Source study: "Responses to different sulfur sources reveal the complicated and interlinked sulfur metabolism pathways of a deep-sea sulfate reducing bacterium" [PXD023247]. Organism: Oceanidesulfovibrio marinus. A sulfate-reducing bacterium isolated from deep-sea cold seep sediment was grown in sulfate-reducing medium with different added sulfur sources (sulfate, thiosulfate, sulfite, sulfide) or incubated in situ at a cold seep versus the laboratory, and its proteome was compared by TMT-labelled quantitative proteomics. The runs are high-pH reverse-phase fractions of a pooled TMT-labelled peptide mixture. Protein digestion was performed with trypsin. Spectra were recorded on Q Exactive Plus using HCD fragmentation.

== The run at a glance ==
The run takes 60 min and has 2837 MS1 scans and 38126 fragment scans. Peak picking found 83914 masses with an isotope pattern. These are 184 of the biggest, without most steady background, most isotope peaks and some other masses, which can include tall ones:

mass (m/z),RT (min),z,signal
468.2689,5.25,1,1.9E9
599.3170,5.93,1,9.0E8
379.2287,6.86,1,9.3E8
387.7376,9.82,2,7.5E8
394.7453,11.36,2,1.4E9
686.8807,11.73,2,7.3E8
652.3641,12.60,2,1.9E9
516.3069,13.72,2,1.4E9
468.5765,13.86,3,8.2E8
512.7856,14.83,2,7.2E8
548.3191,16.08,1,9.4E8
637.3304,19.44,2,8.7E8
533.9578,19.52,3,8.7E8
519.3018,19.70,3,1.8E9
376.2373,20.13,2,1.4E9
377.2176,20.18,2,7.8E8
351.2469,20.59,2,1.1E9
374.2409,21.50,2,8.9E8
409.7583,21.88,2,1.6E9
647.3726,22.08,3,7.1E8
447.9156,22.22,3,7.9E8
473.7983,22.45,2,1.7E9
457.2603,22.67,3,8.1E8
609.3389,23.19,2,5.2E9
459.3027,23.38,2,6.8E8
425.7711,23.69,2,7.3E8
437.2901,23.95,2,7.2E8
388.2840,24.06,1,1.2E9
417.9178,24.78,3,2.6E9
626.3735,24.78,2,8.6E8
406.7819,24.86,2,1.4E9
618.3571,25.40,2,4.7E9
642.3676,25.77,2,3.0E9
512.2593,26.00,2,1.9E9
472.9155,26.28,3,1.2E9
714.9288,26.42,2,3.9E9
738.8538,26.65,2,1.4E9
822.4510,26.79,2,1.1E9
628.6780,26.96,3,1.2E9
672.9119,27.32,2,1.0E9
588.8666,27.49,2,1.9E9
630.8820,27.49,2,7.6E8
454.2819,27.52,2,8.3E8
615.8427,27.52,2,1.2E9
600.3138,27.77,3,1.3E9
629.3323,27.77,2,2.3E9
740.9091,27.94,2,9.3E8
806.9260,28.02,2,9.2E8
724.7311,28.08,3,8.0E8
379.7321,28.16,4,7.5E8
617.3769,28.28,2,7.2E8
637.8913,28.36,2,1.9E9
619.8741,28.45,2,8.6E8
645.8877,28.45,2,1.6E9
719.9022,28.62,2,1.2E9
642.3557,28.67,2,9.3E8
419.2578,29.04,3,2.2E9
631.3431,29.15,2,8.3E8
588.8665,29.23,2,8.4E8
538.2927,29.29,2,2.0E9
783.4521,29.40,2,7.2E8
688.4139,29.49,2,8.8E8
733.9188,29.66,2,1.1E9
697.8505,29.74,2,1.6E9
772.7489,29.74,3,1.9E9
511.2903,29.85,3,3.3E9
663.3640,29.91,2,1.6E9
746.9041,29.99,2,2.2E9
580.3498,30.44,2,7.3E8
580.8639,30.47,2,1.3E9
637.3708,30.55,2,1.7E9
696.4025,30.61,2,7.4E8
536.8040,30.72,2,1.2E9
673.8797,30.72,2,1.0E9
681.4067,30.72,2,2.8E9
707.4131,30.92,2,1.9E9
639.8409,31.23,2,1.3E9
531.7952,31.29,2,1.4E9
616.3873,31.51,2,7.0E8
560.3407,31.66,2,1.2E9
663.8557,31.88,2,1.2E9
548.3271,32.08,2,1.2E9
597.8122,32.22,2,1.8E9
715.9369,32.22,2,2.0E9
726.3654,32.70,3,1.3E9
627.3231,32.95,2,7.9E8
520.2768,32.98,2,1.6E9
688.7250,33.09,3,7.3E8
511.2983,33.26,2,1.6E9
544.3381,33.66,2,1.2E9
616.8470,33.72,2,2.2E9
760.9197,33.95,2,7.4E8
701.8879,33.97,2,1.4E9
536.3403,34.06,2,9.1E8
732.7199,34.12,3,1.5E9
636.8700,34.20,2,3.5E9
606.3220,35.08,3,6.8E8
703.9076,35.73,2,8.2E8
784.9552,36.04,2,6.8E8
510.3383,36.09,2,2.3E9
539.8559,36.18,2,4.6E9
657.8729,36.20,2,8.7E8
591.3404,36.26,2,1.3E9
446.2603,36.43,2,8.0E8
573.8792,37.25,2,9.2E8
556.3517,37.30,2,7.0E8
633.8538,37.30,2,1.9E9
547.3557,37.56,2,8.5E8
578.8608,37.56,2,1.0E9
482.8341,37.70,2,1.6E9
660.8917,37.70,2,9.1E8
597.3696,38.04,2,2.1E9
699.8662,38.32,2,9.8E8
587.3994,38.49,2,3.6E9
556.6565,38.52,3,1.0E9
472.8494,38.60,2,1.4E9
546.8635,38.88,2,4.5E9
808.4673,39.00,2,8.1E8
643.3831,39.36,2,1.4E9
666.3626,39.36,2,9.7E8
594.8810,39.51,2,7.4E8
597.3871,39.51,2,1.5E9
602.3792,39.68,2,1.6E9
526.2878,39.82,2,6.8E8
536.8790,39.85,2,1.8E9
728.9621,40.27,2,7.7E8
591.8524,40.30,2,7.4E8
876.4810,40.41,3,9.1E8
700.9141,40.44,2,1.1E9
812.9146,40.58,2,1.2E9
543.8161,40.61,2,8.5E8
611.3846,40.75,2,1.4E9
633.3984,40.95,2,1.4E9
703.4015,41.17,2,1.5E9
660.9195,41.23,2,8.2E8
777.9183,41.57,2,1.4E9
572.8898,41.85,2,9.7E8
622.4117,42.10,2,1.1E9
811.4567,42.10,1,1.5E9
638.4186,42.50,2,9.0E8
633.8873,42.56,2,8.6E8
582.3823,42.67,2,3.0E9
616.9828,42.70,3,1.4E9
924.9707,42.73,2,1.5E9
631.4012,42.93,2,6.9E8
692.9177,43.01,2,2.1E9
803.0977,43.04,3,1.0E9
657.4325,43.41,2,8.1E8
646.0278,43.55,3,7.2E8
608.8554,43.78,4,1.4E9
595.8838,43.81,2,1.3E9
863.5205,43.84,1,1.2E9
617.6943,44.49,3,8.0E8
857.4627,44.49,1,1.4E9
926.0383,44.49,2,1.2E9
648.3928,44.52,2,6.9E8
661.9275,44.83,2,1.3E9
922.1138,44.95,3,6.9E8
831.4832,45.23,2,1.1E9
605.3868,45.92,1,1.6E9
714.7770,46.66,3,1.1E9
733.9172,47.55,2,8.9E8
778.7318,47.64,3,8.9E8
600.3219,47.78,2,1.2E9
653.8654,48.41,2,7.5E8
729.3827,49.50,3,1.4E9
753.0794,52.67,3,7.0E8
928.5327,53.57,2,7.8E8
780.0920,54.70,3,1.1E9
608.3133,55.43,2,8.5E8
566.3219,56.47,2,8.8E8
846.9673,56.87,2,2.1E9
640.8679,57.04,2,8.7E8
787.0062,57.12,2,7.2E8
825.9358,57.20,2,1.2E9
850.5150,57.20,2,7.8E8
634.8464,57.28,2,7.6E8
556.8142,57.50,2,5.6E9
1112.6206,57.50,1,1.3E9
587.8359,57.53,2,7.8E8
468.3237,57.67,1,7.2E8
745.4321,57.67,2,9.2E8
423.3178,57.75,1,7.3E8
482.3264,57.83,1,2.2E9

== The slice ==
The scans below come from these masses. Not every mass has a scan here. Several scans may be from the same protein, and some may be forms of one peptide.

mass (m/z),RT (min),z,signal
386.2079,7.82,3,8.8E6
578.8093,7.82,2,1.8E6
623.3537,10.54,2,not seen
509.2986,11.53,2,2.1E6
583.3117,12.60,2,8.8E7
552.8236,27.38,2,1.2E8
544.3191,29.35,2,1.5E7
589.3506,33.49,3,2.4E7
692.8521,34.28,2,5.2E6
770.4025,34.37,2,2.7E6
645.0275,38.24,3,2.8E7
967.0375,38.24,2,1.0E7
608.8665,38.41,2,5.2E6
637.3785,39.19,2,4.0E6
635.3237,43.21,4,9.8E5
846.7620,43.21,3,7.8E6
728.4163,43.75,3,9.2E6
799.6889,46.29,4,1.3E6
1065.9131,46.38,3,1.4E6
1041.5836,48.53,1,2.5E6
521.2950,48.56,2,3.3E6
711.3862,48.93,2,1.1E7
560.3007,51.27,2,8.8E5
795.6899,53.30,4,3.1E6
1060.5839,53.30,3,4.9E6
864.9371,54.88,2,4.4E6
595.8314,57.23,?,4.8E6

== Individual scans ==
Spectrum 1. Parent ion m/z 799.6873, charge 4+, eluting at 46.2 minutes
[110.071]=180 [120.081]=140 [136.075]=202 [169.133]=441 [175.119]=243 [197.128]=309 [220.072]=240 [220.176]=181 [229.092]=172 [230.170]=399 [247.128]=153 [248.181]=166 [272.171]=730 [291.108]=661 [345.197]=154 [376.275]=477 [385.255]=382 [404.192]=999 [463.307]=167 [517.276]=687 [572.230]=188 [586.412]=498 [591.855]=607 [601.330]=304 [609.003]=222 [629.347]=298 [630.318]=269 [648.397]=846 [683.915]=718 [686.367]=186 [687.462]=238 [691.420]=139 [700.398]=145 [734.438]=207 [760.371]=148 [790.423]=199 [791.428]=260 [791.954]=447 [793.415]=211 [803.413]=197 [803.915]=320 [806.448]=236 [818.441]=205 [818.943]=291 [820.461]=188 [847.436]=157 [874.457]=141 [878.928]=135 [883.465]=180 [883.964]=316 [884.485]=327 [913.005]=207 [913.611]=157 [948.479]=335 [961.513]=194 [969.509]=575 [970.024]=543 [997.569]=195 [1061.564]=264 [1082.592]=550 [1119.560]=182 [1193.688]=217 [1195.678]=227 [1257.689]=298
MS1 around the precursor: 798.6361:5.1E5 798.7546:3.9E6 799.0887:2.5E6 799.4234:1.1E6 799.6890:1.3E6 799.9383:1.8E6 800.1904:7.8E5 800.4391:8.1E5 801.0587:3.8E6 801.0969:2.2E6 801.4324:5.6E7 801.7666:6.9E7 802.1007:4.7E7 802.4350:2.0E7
Assignment: [+229.1629]-IRPVEGTTVLATDGQGNPVLTM[+15.9949]VTDIPR (confidence 99%)
From: MBL fold metallo-hydrolase (E8L03_04355, A0ABX6NEH4)
Assignments: 175.119 -> y1, 230.170 -> intact tag, 272.171 -> y2, 385.255 -> y3, 591.855 -> b9++, 601.330 -> y5, 629.347 -> y11++, 648.397 -> b10++, 683.915 -> b11++, 686.367 -> y12++, 700.398 -> y6, 734.438 -> b12++, 791.954 -> b13++, 820.461 -> b14++, 847.436 -> y7, 884.485 -> b15++, 913.005 -> b16++, 948.479 -> y8, 961.513 -> b17-NH3++, 970.024 -> b17++, 997.569 -> y9-CH4SO, 1061.564 -> y9, 1193.688 -> y11-CH4SO, 1257.689 -> y11

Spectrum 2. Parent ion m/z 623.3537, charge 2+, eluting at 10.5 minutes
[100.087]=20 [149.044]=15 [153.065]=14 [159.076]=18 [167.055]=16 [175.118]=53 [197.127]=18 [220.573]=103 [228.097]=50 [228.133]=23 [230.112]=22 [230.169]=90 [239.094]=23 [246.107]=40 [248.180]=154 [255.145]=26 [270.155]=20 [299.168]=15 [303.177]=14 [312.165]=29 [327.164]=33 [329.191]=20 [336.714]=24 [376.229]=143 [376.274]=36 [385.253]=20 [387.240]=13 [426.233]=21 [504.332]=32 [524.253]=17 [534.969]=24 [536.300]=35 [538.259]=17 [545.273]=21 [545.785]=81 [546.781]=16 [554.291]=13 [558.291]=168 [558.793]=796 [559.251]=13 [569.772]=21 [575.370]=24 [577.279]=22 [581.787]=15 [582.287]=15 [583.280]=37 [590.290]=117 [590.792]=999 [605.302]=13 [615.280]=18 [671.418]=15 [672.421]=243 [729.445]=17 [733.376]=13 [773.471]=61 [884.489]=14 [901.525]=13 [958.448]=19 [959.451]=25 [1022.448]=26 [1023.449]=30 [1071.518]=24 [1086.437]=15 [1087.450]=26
Assignment: TGSVQTPAQK[+229.1629] (confidence 90%)
From: PD-(D/E)XK nuclease family protein (E8L03_05775, A0ABX6NFE1)
Assignments: 159.076 -> b2, 228.097 -> b3-H2O, 230.169 -> intact tag, 246.107 -> b3, 327.164 -> b4-H2O, 376.274 -> y1, 387.240 -> y5++, 504.332 -> y2, 575.370 -> y3, 672.421 -> y4, 773.471 -> y5, 901.525 -> y6

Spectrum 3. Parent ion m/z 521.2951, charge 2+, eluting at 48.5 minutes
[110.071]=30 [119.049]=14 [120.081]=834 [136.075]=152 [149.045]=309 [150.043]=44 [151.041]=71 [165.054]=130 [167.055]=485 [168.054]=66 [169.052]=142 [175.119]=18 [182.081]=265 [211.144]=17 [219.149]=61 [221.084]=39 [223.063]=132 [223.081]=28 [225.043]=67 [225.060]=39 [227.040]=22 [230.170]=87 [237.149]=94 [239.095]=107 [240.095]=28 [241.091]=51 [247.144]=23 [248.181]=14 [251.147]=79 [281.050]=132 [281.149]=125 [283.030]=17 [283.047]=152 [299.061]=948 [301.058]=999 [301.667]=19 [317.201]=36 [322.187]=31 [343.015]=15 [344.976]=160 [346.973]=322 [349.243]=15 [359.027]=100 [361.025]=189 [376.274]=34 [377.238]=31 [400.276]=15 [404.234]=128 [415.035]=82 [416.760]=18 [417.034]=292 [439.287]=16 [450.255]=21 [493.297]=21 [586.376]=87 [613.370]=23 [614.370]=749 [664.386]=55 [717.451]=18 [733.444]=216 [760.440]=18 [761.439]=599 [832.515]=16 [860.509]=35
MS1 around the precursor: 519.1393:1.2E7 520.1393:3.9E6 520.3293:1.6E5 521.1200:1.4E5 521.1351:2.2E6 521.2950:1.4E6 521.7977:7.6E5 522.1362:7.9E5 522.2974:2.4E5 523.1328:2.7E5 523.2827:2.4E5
Assignment: [+229.1629]-SSPLFVY (confidence 95%)
From: Phosphoenolpyruvate synthase (E8L03_10395, A0ABX6NGQ3)
Assignments: 120.081 -> imm. F, 136.075 -> imm. Y, 182.081 -> y1, 230.170 -> intact tag, 281.149 -> y2, 317.201 -> b1, 404.234 -> b2, 586.376 -> a4, 614.370 -> b4, 733.444 -> a5, 761.439 -> b5, 832.515 -> a6, 860.509 -> b6

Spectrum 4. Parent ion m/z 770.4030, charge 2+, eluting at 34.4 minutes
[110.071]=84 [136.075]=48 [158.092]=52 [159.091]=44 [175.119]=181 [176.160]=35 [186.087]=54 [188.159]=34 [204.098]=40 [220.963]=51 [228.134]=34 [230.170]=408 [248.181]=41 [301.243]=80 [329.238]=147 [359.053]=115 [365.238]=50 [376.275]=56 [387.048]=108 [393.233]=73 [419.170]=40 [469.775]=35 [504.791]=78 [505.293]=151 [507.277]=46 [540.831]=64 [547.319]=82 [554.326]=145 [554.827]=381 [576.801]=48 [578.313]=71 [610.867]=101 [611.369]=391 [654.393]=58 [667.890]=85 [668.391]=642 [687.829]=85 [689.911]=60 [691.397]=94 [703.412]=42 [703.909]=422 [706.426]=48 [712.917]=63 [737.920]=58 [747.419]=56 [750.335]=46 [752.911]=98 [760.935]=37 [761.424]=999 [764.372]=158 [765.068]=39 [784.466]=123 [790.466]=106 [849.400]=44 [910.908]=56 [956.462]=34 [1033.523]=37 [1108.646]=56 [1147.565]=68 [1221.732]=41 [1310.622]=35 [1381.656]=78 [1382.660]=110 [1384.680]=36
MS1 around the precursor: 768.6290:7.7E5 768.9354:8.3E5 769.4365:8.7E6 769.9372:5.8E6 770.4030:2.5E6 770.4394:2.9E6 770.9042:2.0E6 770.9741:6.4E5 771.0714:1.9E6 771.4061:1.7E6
Assignment: [+229.1629]-YNAIVWQC[+57.0215]TR (confidence 80%)
From: Glycerol kinase (glpK, A0A6P1ZDV8), if the peptide is right
Assignments: 136.075 -> imm. Y, 158.092 -> y1-NH3, 159.091 -> imm. W, 175.119 -> y1, 230.170 -> intact tag, 365.238 -> a1, 393.233 -> b1, 419.170 -> y3-NH3, 507.277 -> b2, 578.313 -> b3, 691.397 -> b4, 750.335 -> y5, 790.466 -> b5, 849.400 -> y6, 1033.523 -> y8, 1147.565 -> y9

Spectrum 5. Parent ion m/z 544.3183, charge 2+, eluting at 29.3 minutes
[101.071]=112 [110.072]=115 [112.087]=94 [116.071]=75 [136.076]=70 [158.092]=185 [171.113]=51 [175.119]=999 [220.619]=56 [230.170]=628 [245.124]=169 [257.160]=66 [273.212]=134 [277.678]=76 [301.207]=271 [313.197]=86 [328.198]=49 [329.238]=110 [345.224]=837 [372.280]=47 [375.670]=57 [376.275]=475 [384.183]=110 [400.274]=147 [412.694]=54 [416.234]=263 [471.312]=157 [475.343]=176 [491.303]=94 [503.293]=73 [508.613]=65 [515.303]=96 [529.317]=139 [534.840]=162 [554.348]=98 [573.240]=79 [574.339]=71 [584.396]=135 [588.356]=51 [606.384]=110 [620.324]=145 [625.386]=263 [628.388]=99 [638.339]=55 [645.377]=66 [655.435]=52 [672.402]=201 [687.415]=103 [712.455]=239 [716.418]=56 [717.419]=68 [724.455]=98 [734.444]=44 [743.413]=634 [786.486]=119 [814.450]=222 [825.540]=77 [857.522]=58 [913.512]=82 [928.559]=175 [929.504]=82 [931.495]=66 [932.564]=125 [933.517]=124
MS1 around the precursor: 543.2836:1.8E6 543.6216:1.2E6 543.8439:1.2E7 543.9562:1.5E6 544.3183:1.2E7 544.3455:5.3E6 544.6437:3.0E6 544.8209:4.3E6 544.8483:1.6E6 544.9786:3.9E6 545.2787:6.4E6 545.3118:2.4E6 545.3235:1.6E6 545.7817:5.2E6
Assignment: [+229.1629]-ADLVDAVR (confidence 99%)
From: PD-(D/E)XK nuclease family protein (E8L03_05775, A0ABX6NFE1)
Assignments: 112.087 -> imm. R-NH3, 158.092 -> y1-NH3, 171.113 -> int. AV, 175.119 -> y1, 230.170 -> intact tag, 257.160 -> y2-NH3, 273.212 -> a1, 301.207 -> b1, 328.198 -> y3-NH3, 345.224 -> y3, 416.234 -> b2, 529.317 -> b3, 628.388 -> b4, 672.402 -> y6, 743.413 -> b5, 814.450 -> b6, 913.512 -> b7
Probably mixed in: [+229.1629]-AVAIAGISR [z=2] - 400.274 -> b2, 471.312 -> b3, 503.293 -> y5, 584.396 -> b4, 655.435 -> b5, 687.415 -> y7, 712.455 -> b6, 786.486 -> y8, 825.540 -> b7

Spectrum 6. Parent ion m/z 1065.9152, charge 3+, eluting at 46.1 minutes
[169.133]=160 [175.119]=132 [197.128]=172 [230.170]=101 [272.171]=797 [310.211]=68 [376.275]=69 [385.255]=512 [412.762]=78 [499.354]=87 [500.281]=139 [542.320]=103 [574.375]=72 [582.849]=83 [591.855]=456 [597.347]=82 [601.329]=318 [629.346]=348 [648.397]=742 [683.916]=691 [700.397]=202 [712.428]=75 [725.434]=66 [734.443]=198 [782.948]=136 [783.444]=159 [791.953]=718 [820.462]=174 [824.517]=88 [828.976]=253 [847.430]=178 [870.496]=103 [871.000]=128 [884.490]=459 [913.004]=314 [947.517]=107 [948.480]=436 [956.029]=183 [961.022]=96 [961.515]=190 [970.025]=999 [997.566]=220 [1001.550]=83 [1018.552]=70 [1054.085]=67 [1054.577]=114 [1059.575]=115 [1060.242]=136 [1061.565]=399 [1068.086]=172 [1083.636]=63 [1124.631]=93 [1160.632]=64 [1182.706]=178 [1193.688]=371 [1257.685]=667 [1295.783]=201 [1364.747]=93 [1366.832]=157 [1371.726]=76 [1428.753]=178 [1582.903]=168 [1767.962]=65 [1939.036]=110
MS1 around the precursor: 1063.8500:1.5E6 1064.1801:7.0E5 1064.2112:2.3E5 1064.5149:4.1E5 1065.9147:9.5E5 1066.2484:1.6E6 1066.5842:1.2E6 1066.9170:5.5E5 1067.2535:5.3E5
Same neutral mass as scan 1, at another charge and at about the same time. Shared peaks include scan 1's y3, y5, y6, y7, y8, y9, y11 and y11++.
Assignment: [+229.1629]-IRPVEGTTVLATDGQGNPVLTM[+15.9949]VTDIPR (confidence 99%)
From: MBL fold metallo-hydrolase (E8L03_04355, A0ABX6NEH4)
Assignments: 169.133 -> int. PV-CO, 175.119 -> y1, 197.128 -> int. PV, 230.170 -> intact tag, 272.171 -> y2, 310.211 -> int. PVL, 385.255 -> y3, 412.762 -> b5++, 499.354 -> b2, 500.281 -> y4, 542.320 -> b8++, 582.849 -> b9-H2O++, 591.855 -> b9++, 597.347 -> y11-CH4SO++, 601.329 -> y5, 629.346 -> y11++, 648.397 -> b10++, 683.916 -> b11++, 700.397 -> y6, 725.434 -> b12-H2O++, 734.443 -> b12++, 782.948 -> b13-H2O++, 783.444 -> b13-NH3++, 791.953 -> b13++, 820.462 -> b14++, 824.517 -> b5, 847.430 -> y7, 884.490 -> b15++, 913.004 -> b16++, 948.480 -> y8, 961.022 -> b17-H2O++, 961.515 -> b17-NH3++, 970.025 -> b17++, 997.566 -> y9-CH4SO, 1018.552 -> b18++, 1059.575 -> b19-NH3++, 1060.242 -> p-NH3+++, 1061.565 -> y9, 1068.086 -> b19++, 1083.636 -> b8, 1124.631 -> b20++, 1160.632 -> y10, 1182.706 -> b9, 1193.688 -> y11-CH4SO, 1257.685 -> y11, 1295.783 -> b10, 1364.747 -> y13-CH4SO, 1366.832 -> b11, 1371.726 -> y12, 1428.753 -> y13, 1582.903 -> b13, 1767.962 -> b15, 1939.036 -> b17

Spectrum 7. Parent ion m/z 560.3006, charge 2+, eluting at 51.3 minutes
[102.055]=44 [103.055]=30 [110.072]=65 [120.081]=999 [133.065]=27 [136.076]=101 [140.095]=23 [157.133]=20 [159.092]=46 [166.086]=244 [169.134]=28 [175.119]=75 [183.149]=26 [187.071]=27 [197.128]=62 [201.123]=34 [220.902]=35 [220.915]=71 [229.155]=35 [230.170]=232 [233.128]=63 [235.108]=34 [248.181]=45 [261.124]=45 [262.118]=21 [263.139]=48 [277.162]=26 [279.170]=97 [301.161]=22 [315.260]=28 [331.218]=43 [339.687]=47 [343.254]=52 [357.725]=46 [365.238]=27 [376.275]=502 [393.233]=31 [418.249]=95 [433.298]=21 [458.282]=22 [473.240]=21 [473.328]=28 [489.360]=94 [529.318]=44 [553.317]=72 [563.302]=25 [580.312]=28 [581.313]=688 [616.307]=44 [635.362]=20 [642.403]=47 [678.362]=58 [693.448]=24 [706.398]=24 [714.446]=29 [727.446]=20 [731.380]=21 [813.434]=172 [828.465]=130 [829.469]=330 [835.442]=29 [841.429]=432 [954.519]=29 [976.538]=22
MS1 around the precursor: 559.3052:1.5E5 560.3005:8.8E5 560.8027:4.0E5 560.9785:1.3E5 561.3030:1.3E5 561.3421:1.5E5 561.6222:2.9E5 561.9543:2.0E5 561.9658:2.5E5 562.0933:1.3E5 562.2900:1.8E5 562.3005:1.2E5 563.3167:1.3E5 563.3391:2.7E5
Assignment: [+229.1629]-TSYPYLF (confidence 98%)
From: Two pore domain potassium channel family protein (DQK91_09055, A0A6P1ZHG1)
Assignments: 120.081 -> imm. F, 136.076 -> imm. Y, 166.086 -> y1, 230.170 -> intact tag, 233.128 -> int. YP-CO, 261.124 -> int. YP, 279.170 -> y2, 331.218 -> b1, 418.249 -> b2, 553.317 -> a3, 563.302 -> b3-H2O, 581.313 -> b3, 678.362 -> b4, 813.434 -> a5, 841.429 -> b5, 954.519 -> b6

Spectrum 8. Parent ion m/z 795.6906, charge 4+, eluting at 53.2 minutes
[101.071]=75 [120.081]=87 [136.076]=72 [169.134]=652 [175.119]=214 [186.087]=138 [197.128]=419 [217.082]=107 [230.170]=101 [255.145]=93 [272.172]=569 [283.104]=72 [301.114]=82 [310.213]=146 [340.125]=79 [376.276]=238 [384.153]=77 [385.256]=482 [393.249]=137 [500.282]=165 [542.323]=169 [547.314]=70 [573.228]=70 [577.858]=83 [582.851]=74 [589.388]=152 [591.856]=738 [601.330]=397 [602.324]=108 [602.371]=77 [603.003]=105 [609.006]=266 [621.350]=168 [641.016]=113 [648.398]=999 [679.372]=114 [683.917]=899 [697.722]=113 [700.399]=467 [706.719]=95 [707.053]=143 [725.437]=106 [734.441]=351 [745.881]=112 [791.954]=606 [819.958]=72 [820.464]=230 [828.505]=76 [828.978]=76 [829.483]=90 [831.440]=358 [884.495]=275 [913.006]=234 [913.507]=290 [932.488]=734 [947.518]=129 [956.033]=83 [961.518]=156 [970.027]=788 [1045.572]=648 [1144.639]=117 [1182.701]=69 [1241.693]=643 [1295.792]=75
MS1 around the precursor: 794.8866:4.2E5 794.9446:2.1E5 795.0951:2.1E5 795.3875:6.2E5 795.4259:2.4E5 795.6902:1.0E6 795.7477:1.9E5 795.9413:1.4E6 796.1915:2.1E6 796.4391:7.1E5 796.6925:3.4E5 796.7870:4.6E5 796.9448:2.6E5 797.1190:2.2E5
Compared with scan 1, the neutral mass is about 15.99 Da lighter. The peaks in common include that scan's b15++, b16++, b17++, y1, y2, y3, y5 and y6. Moved by the same mass, divided by the ion's charge: that scan's y7 to 831.440, y8 to 932.488, y9 to 1045.572, y11 to 1241.693, y11++ to 621.350.
Assignment: [+229.1629]-IRPVEGTTVLATDGQGNPVLTMVTDIPR (confidence 99%)
From: MBL fold metallo-hydrolase (E8L03_04355, A0ABX6NEH4)
Assignments: 101.071 -> imm. Q, 169.134 -> int. PV-CO, 175.119 -> y1, 186.087 -> int. GQ, 197.128 -> int. PV, 217.082 -> int. TD, 230.170 -> intact tag, 255.145 -> y2-NH3, 272.172 -> y2, 301.114 -> int. DGQ, 310.213 -> int. PVL, 385.256 -> y3, 500.282 -> y4, 542.323 -> b8++, 582.851 -> b9-H2O++, 591.856 -> b9++, 601.330 -> y5, 621.350 -> y11++, 648.398 -> b10++, 683.917 -> b11++, 700.399 -> y6, 725.437 -> b12-H2O++, 734.441 -> b12++, 791.954 -> b13++, 820.464 -> b14++, 831.440 -> y7, 884.495 -> b15++, 913.006 -> b16++, 913.507 -> b16++ 13C, 932.488 -> y8, 961.518 -> b17-NH3++, 970.027 -> b17++, 1045.572 -> y9, 1144.639 -> y10, 1182.701 -> b9, 1241.693 -> y11, 1295.792 -> b10

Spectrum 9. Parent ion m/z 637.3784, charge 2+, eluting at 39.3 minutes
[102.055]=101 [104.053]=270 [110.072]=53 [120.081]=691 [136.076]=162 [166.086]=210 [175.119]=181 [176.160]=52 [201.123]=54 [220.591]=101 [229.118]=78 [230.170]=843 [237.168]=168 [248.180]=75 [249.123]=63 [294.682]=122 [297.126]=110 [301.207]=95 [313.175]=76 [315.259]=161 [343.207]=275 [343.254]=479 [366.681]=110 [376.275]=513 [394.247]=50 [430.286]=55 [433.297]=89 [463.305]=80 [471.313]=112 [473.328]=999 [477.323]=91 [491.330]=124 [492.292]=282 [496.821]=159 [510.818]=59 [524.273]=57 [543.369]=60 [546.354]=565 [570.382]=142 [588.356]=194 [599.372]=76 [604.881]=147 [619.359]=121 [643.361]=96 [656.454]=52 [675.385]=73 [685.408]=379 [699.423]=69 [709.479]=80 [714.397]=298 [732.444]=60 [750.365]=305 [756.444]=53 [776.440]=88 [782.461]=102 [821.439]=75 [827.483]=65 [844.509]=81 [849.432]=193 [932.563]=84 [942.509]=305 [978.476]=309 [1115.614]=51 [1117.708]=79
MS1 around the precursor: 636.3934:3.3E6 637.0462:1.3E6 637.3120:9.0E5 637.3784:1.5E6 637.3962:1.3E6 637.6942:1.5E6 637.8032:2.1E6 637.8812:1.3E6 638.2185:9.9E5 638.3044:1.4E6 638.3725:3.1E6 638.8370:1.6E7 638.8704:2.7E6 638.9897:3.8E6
Assignment: [+229.1629]-ALGVPN[+0.9840]AVFR (confidence 55%)
From: Phosphoenolpyruvate synthase (E8L03_10395, A0ABX6NGQ3), if the peptide is right
Assignments: 120.081 -> imm. F, 175.119 -> y1, 230.170 -> intact tag, 301.207 -> b1, 471.313 -> b3, 492.292 -> y4, 570.382 -> b4, 782.461 -> b6

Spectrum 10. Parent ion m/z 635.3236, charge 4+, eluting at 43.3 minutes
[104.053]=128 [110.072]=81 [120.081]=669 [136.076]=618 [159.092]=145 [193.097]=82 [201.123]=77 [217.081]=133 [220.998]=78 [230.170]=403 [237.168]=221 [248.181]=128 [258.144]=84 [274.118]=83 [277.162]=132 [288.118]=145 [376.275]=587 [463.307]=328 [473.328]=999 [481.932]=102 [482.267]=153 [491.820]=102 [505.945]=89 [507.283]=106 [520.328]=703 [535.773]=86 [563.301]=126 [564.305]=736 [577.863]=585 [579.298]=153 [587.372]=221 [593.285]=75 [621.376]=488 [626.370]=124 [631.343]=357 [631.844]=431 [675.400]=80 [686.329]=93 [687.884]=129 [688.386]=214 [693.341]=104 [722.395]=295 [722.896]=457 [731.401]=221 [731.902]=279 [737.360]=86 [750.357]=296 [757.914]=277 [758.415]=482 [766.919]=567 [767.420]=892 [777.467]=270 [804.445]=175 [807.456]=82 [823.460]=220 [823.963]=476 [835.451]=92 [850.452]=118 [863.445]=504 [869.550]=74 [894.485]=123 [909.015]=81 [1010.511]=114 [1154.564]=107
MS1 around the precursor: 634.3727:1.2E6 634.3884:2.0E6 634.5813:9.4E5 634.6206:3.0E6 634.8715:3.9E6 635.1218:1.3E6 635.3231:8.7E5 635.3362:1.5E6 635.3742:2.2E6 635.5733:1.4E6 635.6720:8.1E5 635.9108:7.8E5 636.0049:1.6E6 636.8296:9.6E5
Assignment: [+229.1629]-IFANEVYTWDAQQDHDK[+229.1629] (confidence 55%)
From: Phosphoenolpyruvate synthase (E8L03_10395, A0ABX6NGQ3), if the peptide is right
Assignments: 110.072 -> imm. H, 120.081 -> imm. F, 136.076 -> imm. Y, 159.092 -> imm. W, 230.170 -> intact tag, 376.275 -> y1, 535.773 -> y7++, 593.285 -> y8++, 675.400 -> b4, 686.329 -> y9++, 804.445 -> b5

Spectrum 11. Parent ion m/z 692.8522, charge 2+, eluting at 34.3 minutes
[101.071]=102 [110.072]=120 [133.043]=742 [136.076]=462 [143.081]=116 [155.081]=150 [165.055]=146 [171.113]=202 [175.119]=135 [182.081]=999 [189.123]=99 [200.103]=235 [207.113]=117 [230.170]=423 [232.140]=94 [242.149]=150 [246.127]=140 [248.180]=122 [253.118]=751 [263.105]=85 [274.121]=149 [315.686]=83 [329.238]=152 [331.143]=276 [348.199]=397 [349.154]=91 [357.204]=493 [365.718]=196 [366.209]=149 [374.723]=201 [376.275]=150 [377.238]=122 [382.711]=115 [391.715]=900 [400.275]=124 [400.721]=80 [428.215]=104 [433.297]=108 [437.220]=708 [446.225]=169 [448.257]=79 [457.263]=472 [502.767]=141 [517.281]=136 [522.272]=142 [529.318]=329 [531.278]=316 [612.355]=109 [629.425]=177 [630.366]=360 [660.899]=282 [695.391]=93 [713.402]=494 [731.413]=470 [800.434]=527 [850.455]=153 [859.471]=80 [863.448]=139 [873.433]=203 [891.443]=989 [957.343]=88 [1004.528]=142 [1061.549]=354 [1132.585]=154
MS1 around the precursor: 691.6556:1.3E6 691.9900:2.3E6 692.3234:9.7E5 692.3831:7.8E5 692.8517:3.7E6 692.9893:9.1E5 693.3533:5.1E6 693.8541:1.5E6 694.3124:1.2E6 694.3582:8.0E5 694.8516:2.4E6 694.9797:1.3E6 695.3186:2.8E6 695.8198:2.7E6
Assignment: [+229.1629]-VAETTC[+57.0215]LGAAY (confidence 99%)
From: Glycerol kinase (glpK, A0A6P1ZDV8)
Assignments: 133.043 -> imm. C(cam), 136.076 -> imm. Y, 182.081 -> y1, 200.103 -> int. GAA, 230.170 -> intact tag, 242.149 -> int. LGA, 253.118 -> y2, 329.238 -> b1, 331.143 -> int. C[+57.0215]LG, 400.275 -> b2, 529.318 -> b3, 612.355 -> b4-H2O, 630.366 -> b4, 713.402 -> b5-H2O, 731.413 -> b5, 863.448 -> a6, 873.433 -> b6-H2O, 891.443 -> b6, 1004.528 -> b7, 1061.549 -> b8, 1132.585 -> b9

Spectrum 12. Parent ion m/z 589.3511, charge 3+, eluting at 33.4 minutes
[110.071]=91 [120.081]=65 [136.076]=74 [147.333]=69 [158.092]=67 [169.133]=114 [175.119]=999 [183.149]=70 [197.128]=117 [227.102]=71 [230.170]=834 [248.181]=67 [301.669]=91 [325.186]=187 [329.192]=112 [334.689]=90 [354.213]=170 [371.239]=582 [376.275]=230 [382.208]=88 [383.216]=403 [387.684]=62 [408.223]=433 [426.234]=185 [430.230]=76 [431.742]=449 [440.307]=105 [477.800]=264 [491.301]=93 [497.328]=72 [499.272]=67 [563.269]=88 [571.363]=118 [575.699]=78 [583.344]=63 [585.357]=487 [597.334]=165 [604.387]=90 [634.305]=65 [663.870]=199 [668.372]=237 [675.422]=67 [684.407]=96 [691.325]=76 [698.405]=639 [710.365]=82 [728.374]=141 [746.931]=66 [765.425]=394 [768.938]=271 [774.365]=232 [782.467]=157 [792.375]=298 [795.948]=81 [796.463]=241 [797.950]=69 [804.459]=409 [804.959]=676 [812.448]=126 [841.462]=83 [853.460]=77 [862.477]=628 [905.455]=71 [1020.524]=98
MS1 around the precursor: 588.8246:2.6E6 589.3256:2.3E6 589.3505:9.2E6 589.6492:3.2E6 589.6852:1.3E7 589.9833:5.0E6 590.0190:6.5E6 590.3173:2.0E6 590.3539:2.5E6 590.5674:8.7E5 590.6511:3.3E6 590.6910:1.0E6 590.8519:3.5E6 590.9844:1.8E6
Assignment: [+229.1629]-PIGWEK[+229.1629]PEPVR (confidence 99%)
From: MBL fold metallo-hydrolase (E8L03_04355, A0ABX6NEH4)
Assignments: 158.092 -> y1-NH3, 175.119 -> y1, 230.170 -> intact tag, 354.213 -> y3-NH3, 371.239 -> y3, 440.307 -> b2, 477.800 -> y6++, 497.328 -> b3, 583.344 -> p-H2O+++, 585.357 -> b6++, 597.334 -> y5, 663.870 -> y9++, 698.405 -> b8++, 746.931 -> b9++, 796.463 -> b10++, 812.448 -> b5

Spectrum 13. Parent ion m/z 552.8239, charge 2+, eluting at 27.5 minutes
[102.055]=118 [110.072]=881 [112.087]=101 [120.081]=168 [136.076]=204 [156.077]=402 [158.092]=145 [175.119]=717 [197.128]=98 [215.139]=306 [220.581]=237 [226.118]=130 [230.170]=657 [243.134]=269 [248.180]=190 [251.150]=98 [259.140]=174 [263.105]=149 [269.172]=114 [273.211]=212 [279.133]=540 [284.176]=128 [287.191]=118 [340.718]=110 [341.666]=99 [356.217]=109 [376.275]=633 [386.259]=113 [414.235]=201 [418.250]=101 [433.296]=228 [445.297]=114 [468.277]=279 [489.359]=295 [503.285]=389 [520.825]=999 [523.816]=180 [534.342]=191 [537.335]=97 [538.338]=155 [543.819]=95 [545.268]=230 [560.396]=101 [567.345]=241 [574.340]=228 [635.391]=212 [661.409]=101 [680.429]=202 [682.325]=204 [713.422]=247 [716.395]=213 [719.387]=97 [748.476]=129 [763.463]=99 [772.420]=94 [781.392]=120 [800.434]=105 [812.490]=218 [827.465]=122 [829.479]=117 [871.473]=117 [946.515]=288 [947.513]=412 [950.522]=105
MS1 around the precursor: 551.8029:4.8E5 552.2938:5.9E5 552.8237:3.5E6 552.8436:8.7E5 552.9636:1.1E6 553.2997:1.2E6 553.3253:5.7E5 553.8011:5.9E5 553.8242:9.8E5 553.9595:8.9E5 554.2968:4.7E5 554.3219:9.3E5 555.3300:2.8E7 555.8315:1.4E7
Assignment: [+229.1629]-GVIC[+57.0215]GLTR (confidence 90%)
From: Glycerol kinase (glpK, A0A6P1ZDV8)
Assignments: 112.087 -> imm. R-NH3, 158.092 -> y1-NH3, 175.119 -> y1, 230.170 -> intact tag, 259.140 -> y2-NH3, 287.191 -> b1, 386.259 -> b2, 543.819 -> p-H2O++, 716.395 -> b5, 719.387 -> y6, 829.479 -> b6

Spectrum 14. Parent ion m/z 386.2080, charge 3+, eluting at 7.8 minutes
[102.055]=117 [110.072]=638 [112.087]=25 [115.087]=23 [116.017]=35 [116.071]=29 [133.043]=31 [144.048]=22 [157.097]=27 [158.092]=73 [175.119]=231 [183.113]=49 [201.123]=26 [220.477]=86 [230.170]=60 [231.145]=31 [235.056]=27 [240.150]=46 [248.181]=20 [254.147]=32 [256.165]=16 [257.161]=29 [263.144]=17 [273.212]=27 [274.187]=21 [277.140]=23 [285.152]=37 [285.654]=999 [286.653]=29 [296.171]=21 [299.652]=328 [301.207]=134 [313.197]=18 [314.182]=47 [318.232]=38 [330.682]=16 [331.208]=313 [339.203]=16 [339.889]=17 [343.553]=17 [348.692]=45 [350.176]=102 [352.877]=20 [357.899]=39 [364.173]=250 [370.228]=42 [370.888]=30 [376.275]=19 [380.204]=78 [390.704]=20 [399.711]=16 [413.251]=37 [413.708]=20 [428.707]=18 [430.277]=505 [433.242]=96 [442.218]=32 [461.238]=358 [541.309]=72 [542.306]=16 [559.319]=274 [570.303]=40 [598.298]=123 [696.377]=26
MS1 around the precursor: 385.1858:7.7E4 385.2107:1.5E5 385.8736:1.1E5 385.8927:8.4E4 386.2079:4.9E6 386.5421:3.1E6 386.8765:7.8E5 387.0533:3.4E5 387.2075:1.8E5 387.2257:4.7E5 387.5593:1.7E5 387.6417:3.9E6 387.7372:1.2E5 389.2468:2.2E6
Assignment: [+229.1629]-AC[+57.0215]HEVGVR (confidence 99%)
From: DNA repair protein RadC (radC, A0A6P1ZHC8)
Assignments: 102.055 -> imm. E, 110.072 -> imm. H, 112.087 -> imm. R-NH3, 133.043 -> imm. C(cam), 157.097 -> int. VG, 158.092 -> y1-NH3, 175.119 -> y1, 230.170 -> intact tag, 256.165 -> int. VGV, 257.161 -> y2-NH3, 273.212 -> a1, 274.187 -> y2, 299.652 -> b3++, 301.207 -> b1, 313.197 -> y3-H2O, 314.182 -> y3-NH3, 331.208 -> y3, 348.692 -> y6++, 364.173 -> b4++, 380.204 -> p-H2O+++, 413.251 -> y4-NH3, 413.708 -> b5++, 428.707 -> y7++, 430.277 -> y4, 433.242 -> a2, 442.218 -> b6++, 461.238 -> b2, 541.309 -> y5-H2O, 559.319 -> y5, 570.303 -> a3, 598.298 -> b3, 696.377 -> y6

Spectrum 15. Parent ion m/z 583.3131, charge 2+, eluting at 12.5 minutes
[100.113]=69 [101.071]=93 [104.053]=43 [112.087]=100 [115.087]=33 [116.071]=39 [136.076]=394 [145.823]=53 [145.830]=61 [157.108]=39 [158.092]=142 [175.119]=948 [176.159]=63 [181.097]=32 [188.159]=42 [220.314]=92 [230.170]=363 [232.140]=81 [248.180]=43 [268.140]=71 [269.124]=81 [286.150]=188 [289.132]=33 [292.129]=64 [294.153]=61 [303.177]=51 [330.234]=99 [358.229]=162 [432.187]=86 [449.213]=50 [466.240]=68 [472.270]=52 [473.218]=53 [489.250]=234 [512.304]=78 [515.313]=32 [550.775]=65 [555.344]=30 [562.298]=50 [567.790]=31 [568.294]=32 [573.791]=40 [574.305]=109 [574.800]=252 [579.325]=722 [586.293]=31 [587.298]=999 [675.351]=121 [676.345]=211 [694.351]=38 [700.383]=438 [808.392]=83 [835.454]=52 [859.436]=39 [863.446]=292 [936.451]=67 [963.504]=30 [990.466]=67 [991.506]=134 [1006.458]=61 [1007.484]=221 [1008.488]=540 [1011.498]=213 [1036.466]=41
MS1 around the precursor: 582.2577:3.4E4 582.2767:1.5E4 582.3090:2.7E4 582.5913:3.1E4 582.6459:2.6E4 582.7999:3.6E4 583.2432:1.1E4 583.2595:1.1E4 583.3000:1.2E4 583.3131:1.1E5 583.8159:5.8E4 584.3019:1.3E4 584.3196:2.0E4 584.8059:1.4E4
Assignment: [+229.1629]-QNDLYQR (confidence 99%)
From: GAK system XXXCH domain-containing protein (DQK91_12515, A0A6P1ZH89)
Assignments: 101.071 -> imm. Q, 112.087 -> imm. R-NH3, 136.076 -> imm. Y, 157.108 -> y1-H2O, 158.092 -> y1-NH3, 175.119 -> y1, 230.170 -> intact tag, 286.150 -> y2-NH3, 292.129 -> int. YQ, 303.177 -> y2, 330.234 -> a1, 358.229 -> b1, 449.213 -> y3-NH3, 466.240 -> y3, 472.270 -> b2, 562.298 -> y4-NH3, 574.305 -> p-H2O++, 574.800 -> p-NH3++, 579.325 -> y4, 587.298 -> b3, 676.345 -> y5-H2O, 694.351 -> y5, 700.383 -> b4, 808.392 -> y6, 835.454 -> a5, 863.446 -> b5, 963.504 -> a6, 991.506 -> b6

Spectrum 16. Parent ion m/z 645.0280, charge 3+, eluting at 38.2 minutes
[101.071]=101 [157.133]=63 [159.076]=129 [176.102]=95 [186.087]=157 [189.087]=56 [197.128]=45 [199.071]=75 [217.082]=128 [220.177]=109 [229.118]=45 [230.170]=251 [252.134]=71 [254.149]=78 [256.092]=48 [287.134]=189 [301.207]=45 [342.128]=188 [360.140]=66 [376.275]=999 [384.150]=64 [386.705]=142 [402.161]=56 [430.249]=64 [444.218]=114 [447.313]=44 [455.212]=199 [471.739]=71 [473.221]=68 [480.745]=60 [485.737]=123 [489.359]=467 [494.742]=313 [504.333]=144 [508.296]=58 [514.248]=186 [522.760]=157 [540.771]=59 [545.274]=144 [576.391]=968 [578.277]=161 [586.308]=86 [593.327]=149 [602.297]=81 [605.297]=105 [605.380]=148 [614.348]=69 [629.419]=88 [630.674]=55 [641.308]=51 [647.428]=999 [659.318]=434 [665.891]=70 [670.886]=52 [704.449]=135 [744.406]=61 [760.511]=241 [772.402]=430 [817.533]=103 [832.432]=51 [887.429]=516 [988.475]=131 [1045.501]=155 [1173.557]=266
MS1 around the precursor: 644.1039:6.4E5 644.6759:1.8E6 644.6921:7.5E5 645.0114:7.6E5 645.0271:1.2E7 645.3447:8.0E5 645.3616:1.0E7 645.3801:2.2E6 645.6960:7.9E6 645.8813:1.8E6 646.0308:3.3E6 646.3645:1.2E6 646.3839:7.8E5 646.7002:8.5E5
Assignment: [+229.1629]-AEDGGLDTGQLASLK[+229.1629] (confidence 99%)
From: Phosphoenolpyruvate synthase (E8L03_10395, A0ABX6NGQ3)
Assignments: 101.071 -> imm. Q, 159.076 -> int. TG, 186.087 -> int. GQ, 189.087 -> int. DT-CO, 199.071 -> int. DT-H2O, 217.082 -> int. DT, 229.118 -> int. LD, 230.170 -> intact tag, 287.134 -> int. TGQ, 301.207 -> b1, 376.275 -> y1, 402.161 -> int. DTGQ, 430.249 -> b2, 489.359 -> y2, 545.274 -> b3, 576.391 -> y3, 602.297 -> b4, 629.419 -> y4-H2O, 641.308 -> b5-H2O, 647.428 -> y4, 659.318 -> b5, 744.406 -> a6, 760.511 -> y5, 772.402 -> b6, 887.429 -> b7, 988.475 -> b8, 1045.501 -> b9, 1173.557 -> b10

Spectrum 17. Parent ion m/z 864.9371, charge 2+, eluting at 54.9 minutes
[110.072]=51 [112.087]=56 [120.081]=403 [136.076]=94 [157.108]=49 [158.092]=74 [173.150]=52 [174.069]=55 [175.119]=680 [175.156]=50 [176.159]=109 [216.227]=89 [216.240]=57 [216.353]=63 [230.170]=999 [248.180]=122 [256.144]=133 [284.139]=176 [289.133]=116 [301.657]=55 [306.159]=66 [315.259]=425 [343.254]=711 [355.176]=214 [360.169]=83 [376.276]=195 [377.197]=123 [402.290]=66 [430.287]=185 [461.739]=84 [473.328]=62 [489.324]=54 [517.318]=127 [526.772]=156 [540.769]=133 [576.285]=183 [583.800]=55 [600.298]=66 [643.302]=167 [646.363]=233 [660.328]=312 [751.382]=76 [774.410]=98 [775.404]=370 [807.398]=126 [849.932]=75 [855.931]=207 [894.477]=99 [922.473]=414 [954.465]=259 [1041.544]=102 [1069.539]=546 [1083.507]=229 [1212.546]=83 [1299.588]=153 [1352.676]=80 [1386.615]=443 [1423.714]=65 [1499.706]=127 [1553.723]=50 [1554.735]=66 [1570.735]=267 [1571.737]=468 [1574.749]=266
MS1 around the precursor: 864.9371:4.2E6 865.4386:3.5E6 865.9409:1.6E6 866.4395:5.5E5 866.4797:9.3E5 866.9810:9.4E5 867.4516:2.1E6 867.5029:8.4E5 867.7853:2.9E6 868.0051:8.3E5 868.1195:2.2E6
Assignment: [+229.1629]-LSSEEFFPWAMR (confidence 99%)
From: PD-(D/E)XK nuclease family protein (E8L03_05775, A0ABX6NFE1)
Assignments: 112.087 -> imm. R-NH3, 120.081 -> imm. F, 157.108 -> y1-H2O, 158.092 -> y1-NH3, 175.119 -> y1, 230.170 -> intact tag, 256.144 -> int. PW-CO, 284.139 -> int. PW, 289.133 -> y2-NH3, 306.159 -> y2, 315.259 -> a1, 343.254 -> b1, 355.176 -> int. PWA, 360.169 -> y3-NH3, 377.197 -> y3, 402.290 -> a2, 430.287 -> b2, 489.324 -> a3, 517.318 -> b3, 643.302 -> y5-NH3, 646.363 -> b4, 660.328 -> y5, 775.404 -> b5, 807.398 -> y6, 855.931 -> p-H2O++, 894.477 -> a6, 922.473 -> b6, 954.465 -> y7, 1041.544 -> a7, 1069.539 -> b7, 1083.507 -> y8, 1212.546 -> y9, 1299.588 -> y10, 1352.676 -> b9, 1386.615 -> y11, 1423.714 -> b10

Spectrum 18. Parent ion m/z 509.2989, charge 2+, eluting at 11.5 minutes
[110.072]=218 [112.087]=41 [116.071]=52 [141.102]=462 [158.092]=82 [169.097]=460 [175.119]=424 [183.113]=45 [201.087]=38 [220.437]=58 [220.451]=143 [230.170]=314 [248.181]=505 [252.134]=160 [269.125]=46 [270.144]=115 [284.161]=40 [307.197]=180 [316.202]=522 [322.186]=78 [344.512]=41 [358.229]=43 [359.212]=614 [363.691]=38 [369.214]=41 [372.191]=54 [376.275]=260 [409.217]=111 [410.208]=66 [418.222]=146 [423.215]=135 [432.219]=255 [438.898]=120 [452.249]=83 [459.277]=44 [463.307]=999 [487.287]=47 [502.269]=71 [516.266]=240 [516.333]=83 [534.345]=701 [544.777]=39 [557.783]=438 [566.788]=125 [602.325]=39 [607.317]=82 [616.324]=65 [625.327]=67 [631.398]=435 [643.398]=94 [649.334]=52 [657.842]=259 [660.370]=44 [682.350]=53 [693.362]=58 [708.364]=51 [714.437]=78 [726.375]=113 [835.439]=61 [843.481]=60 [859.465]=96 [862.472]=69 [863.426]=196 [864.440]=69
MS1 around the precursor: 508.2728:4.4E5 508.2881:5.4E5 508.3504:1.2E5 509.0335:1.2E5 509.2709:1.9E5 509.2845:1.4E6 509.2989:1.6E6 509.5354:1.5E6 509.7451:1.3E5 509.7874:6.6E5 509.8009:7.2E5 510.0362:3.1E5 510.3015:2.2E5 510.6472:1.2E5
Assignment: [+229.1629]-QTLAAER (confidence 50%)
From: PD-(D/E)XK nuclease family protein (E8L03_05775, A0ABX6NFE1), if the peptide is right
Assignments: 112.087 -> imm. R-NH3, 158.092 -> y1-NH3, 175.119 -> y1, 230.170 -> intact tag, 358.229 -> b1, 459.277 -> b2, 643.398 -> b4, 660.370 -> y6, 714.437 -> b5, 843.481 -> b6

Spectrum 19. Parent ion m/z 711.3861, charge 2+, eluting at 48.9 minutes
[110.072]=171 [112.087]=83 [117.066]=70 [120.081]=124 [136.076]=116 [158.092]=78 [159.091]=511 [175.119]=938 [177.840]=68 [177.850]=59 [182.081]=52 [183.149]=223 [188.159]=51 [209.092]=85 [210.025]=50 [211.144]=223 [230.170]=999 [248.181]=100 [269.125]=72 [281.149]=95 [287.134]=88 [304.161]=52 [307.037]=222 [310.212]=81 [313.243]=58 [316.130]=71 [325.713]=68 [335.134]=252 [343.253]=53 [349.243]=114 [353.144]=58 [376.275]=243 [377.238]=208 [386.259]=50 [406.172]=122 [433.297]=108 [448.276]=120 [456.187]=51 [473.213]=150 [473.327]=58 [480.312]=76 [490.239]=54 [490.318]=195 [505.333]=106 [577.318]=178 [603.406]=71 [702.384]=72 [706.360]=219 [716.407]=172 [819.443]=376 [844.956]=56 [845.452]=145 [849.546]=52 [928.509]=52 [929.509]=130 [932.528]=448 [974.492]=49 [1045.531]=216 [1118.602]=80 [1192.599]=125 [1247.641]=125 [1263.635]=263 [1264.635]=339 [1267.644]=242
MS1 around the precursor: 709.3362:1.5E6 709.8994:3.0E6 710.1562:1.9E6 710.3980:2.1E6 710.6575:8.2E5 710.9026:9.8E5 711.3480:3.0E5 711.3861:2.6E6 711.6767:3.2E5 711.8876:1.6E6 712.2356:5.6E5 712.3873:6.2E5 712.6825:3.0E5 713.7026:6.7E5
Assignment: [+229.1629]-FAEELLWER (confidence 99%)
From: PD-(D/E)XK nuclease family protein (E8L03_05775, A0ABX6NFE1)
Assignments: 112.087 -> imm. R-NH3, 120.081 -> imm. F, 158.092 -> y1-NH3, 159.091 -> imm. W, 175.119 -> y1, 230.170 -> intact tag, 287.134 -> y2-NH3, 304.161 -> y2, 316.130 -> int. WE, 349.243 -> a1, 377.238 -> b1, 448.276 -> b2, 473.213 -> y3-NH3, 490.239 -> y3, 577.318 -> b3, 702.384 -> p-H2O++, 706.360 -> b4, 716.407 -> y5, 819.443 -> b5, 845.452 -> y6, 932.528 -> b6, 974.492 -> y7, 1045.531 -> y8, 1118.602 -> b7, 1247.641 -> b8

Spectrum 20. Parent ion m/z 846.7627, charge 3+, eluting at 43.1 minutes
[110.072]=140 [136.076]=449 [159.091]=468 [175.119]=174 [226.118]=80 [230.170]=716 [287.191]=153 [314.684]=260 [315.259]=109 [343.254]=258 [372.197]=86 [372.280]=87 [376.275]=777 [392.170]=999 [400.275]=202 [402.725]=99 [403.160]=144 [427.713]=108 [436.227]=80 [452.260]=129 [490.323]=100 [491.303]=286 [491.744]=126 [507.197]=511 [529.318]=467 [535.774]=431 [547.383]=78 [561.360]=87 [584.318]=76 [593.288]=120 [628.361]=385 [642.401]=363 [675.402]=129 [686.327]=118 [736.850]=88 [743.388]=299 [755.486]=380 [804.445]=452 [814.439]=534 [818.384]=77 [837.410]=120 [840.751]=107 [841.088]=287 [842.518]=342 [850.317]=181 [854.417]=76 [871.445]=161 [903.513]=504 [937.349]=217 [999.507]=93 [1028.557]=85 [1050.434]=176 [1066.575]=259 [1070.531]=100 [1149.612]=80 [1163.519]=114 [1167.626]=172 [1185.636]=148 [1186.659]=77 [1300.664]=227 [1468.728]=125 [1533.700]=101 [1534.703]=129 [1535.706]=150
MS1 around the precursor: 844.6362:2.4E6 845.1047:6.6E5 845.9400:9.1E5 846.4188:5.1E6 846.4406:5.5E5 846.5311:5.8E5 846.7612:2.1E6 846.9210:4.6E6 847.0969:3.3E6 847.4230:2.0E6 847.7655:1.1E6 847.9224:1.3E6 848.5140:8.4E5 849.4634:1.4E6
Assignment: [+229.1629]-IFANEVYTWDAQQDHDK[+229.1629] (confidence 99%)
From: Phosphoenolpyruvate synthase (E8L03_10395, A0ABX6NGQ3)
Assignments: 110.072 -> imm. H, 136.076 -> imm. Y, 159.091 -> imm. W, 230.170 -> intact tag, 314.684 -> y3++, 315.259 -> a1, 343.254 -> b1, 372.197 -> y4++, 376.275 -> y1, 403.160 -> int. TWD, 427.713 -> y5-NH3++, 436.227 -> y5++, 490.323 -> b2, 491.303 -> y2, 491.744 -> y6-NH3++, 535.774 -> y7++, 561.360 -> b3, 593.288 -> y8++, 628.361 -> y3, 675.402 -> b4, 686.327 -> y9++, 736.850 -> y10++, 743.388 -> y4, 804.445 -> b5, 818.384 -> y11++, 840.751 -> p-H2O+++, 841.088 -> p-NH3+++, 854.417 -> y5-NH3, 871.445 -> y5, 903.513 -> b6, 999.507 -> y6, 1066.575 -> b7, 1149.612 -> b8-H2O, 1167.626 -> b8, 1468.728 -> b10

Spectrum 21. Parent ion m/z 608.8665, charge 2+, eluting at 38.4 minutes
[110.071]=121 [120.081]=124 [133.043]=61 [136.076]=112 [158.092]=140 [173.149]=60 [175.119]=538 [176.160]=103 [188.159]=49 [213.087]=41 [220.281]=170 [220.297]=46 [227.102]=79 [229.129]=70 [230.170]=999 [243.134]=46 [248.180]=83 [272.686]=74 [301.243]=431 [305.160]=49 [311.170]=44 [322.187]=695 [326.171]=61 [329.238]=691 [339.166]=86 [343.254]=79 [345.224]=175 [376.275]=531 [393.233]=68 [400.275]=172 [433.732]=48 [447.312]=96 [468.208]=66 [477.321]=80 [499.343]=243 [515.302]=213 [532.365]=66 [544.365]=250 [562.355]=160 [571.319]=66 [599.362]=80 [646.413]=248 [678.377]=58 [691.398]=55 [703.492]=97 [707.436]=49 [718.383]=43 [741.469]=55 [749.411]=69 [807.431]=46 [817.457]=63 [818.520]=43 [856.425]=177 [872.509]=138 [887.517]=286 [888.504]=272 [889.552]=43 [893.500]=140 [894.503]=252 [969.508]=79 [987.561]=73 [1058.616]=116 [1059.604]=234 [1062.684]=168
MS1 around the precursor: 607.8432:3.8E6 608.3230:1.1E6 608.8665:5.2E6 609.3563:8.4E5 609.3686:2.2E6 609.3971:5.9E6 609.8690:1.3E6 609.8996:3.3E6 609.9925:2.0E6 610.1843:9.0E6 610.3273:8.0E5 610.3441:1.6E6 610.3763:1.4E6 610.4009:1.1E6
Assignment: [+229.1629]-VAVFPEVAR (confidence 99%)
From: Phosphoenolpyruvate synthase (E8L03_10395, A0ABX6NGQ3)
Assignments: 120.081 -> imm. F, 158.092 -> y1-NH3, 175.119 -> y1, 229.129 -> y2-NH3, 230.170 -> intact tag, 301.243 -> a1, 326.171 -> int. PEV, 329.238 -> b1, 345.224 -> y3, 400.275 -> b2, 499.343 -> b3, 571.319 -> y5, 646.413 -> b4, 718.383 -> y6, 817.457 -> y7, 872.509 -> b6

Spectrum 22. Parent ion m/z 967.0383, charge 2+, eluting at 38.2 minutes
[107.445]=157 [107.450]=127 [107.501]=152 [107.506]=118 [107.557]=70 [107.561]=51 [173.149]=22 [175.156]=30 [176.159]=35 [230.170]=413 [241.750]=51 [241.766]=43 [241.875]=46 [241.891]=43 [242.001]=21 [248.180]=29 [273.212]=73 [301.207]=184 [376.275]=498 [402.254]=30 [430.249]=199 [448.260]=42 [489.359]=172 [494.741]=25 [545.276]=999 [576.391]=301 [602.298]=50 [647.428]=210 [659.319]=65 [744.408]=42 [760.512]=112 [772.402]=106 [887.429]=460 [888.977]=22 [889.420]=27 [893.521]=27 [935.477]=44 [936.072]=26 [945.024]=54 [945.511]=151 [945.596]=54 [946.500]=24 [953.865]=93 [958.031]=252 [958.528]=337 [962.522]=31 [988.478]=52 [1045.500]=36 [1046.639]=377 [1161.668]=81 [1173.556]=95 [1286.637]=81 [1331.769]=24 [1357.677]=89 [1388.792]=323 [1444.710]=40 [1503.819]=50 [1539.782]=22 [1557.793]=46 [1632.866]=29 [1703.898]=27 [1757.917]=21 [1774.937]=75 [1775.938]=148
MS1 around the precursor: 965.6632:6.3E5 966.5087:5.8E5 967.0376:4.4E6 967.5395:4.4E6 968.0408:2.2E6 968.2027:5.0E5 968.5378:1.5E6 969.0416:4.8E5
The same neutral mass as scan 16, at another charge and at about the same time. Recurring here: scan 16's b8, b9, b10, y1, y2, y3, y4 and y5.
Assignment: [+229.1629]-AEDGGLDTGQLASLK[+229.1629] (confidence 99%)
From: Phosphoenolpyruvate synthase (E8L03_10395, A0ABX6NGQ3)
Assignments: 230.170 -> intact tag, 273.212 -> a1, 301.207 -> b1, 376.275 -> y1, 402.254 -> a2, 430.249 -> b2, 489.359 -> y2, 545.276 -> b3, 576.391 -> y3, 602.298 -> b4, 647.428 -> y4, 659.319 -> b5, 744.408 -> a6, 760.512 -> y5, 772.402 -> b6, 887.429 -> b7, 945.596 -> y7, 958.031 -> p-H2O++, 958.528 -> p-NH3++, 988.478 -> b8, 1045.500 -> b9, 1046.639 -> y8, 1161.668 -> y9, 1173.556 -> b10, 1286.637 -> b11, 1331.769 -> y11, 1357.677 -> b12, 1388.792 -> y12, 1444.710 -> b13, 1503.819 -> y13, 1539.782 -> b14-H2O, 1557.793 -> b14, 1632.866 -> y14

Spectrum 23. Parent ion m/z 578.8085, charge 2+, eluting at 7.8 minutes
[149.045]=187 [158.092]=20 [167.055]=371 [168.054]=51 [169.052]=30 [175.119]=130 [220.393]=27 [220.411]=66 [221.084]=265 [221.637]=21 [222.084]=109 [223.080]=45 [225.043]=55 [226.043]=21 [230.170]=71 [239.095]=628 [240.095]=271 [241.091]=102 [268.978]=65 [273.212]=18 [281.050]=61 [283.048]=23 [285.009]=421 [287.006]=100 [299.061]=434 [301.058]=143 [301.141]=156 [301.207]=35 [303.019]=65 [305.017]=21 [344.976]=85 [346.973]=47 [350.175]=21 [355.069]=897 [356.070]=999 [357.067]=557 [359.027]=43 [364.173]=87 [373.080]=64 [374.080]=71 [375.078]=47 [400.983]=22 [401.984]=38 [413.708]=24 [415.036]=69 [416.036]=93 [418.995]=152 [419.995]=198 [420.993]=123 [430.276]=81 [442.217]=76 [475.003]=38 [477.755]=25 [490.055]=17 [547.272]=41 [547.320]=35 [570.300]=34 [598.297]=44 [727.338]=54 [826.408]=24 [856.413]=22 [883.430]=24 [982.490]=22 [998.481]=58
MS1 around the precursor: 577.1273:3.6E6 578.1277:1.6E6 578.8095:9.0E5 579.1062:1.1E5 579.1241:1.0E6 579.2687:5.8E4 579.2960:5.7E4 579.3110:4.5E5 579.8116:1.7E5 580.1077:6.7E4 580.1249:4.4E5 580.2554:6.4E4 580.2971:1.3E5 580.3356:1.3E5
Same neutral mass as scan 14, at another charge and at about the same time. Shared peaks include scan 14's b1, b3, b4++, b5++, b6++, y1 and y4.
Assignment: [+229.1629]-AC[+57.0215]HEVGVR (confidence 90%)
From: DNA repair protein RadC (radC, A0A6P1ZHC8)
Assignments: 158.092 -> y1-NH3, 175.119 -> y1, 230.170 -> intact tag, 273.212 -> a1, 301.207 -> b1, 364.173 -> b4++, 413.708 -> b5++, 430.276 -> y4, 442.217 -> b6++, 570.300 -> p-NH3++, 598.297 -> b3, 727.338 -> b4, 826.408 -> b5, 856.413 -> y7, 883.430 -> b6, 982.490 -> b7

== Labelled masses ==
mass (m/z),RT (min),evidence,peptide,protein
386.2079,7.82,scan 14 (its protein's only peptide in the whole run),[+229.1629]-AC[+57.0215]HEVGVR,radC (rests on one peptide)
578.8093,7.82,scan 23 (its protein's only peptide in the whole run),[+229.1629]-AC[+57.0215]HEVGVR,radC (rests on one peptide)
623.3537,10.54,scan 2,TGSVQTPAQK[+229.1629],PD-(D/E)XK nuclease family protein (A0ABX6NFE1)
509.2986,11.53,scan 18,[+229.1629]-QTLAAER (uncertain),"PD-(D/E)XK nuclease family protein (A0ABX6NFE1), if the peptide is right"
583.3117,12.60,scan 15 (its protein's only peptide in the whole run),[+229.1629]-QNDLYQR,GAK system XXXCH domain-containing protein (A0A6P1ZH89) (rests on one peptide)
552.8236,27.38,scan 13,[+229.1629]-GVIC[+57.0215]GLTR,glpK
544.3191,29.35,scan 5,[+229.1629]-ADLVDAVR,PD-(D/E)XK nuclease family protein (A0ABX6NFE1)
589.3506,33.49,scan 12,[+229.1629]-PIGWEK[+229.1629]PEPVR,MBL fold metallo-hydrolase (A0ABX6NEH4)
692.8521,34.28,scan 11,[+229.1629]-VAETTC[+57.0215]LGAAY,glpK
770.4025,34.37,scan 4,[+229.1629]-YNAIVWQC[+57.0215]TR (uncertain),"glpK, if the peptide is right"
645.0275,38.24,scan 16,[+229.1629]-AEDGGLDTGQLASLK[+229.1629],Phosphoenolpyruvate synthase (A0ABX6NGQ3)
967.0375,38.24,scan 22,[+229.1629]-AEDGGLDTGQLASLK[+229.1629],Phosphoenolpyruvate synthase (A0ABX6NGQ3)
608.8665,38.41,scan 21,[+229.1629]-VAVFPEVAR,Phosphoenolpyruvate synthase (A0ABX6NGQ3)
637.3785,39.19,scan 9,[+229.1629]-ALGVPN[+0.9840]AVFR (uncertain),"Phosphoenolpyruvate synthase (A0ABX6NGQ3), if the peptide is right"
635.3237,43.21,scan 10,[+229.1629]-IFANEVYTWDAQQDHDK[+229.1629] (uncertain),"Phosphoenolpyruvate synthase (A0ABX6NGQ3), if the peptide is right"
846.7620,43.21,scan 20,[+229.1629]-IFANEVYTWDAQQDHDK[+229.1629],Phosphoenolpyruvate synthase (A0ABX6NGQ3)
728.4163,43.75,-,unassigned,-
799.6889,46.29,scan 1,[+229.1629]-IRPVEGTTVLATDGQGNPVLTM[+15.9949]VTDIPR,MBL fold metallo-hydrolase (A0ABX6NEH4)
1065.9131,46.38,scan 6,[+229.1629]-IRPVEGTTVLATDGQGNPVLTM[+15.9949]VTDIPR,MBL fold metallo-hydrolase (A0ABX6NEH4)
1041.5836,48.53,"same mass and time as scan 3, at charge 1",[+229.1629]-SSPLFVY,Phosphoenolpyruvate synthase (A0ABX6NGQ3)
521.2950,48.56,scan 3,[+229.1629]-SSPLFVY,Phosphoenolpyruvate synthase (A0ABX6NGQ3)
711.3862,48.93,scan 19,[+229.1629]-FAEELLWER,PD-(D/E)XK nuclease family protein (A0ABX6NFE1)
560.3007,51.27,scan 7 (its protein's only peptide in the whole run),[+229.1629]-TSYPYLF,Two pore domain potassium channel family protein (A0A6P1ZHG1) (rests on one peptide)
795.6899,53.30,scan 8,[+229.1629]-IRPVEGTTVLATDGQGNPVLTMVTDIPR,MBL fold metallo-hydrolase (A0ABX6NEH4)
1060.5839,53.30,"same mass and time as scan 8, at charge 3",[+229.1629]-IRPVEGTTVLATDGQGNPVLTMVTDIPR,MBL fold metallo-hydrolase (A0ABX6NEH4)
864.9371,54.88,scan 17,[+229.1629]-LSSEEFFPWAMR,PD-(D/E)XK nuclease family protein (A0ABX6NFE1)
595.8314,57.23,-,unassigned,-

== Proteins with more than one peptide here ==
- Scans 1, 6, 8 and 12: 2 peptides of MBL fold metallo-hydrolase (E8L03_04355, A0ABX6NEH4). These scans cover residues 107-117 and 120-147 of its 302 residues.
- Scans 2, 5, 17 and 19: 4 peptides of PD-(D/E)XK nuclease family protein (E8L03_05775, A0ABX6NFE1). These scans cover residues 13-20, 123-134, 648-656 and 861-870 of its 1012 residues. Scan 18 may belong here too.
- Scans 3, 16, 20, 21 and 22: 4 peptides of Phosphoenolpyruvate synthase (E8L03_10395, A0ABX6NGQ3). These scans cover residues 66-80, 154-170, 480-488 and 496-502 of its 1060 residues. Scans 9 and 10 may belong here too.
- Scans 11 and 13: 2 peptides of Glycerol kinase (glpK, A0A6P1ZDV8). These scans cover residues 367-374 and 440-450 of its 503 residues. Scan 4 may belong here too.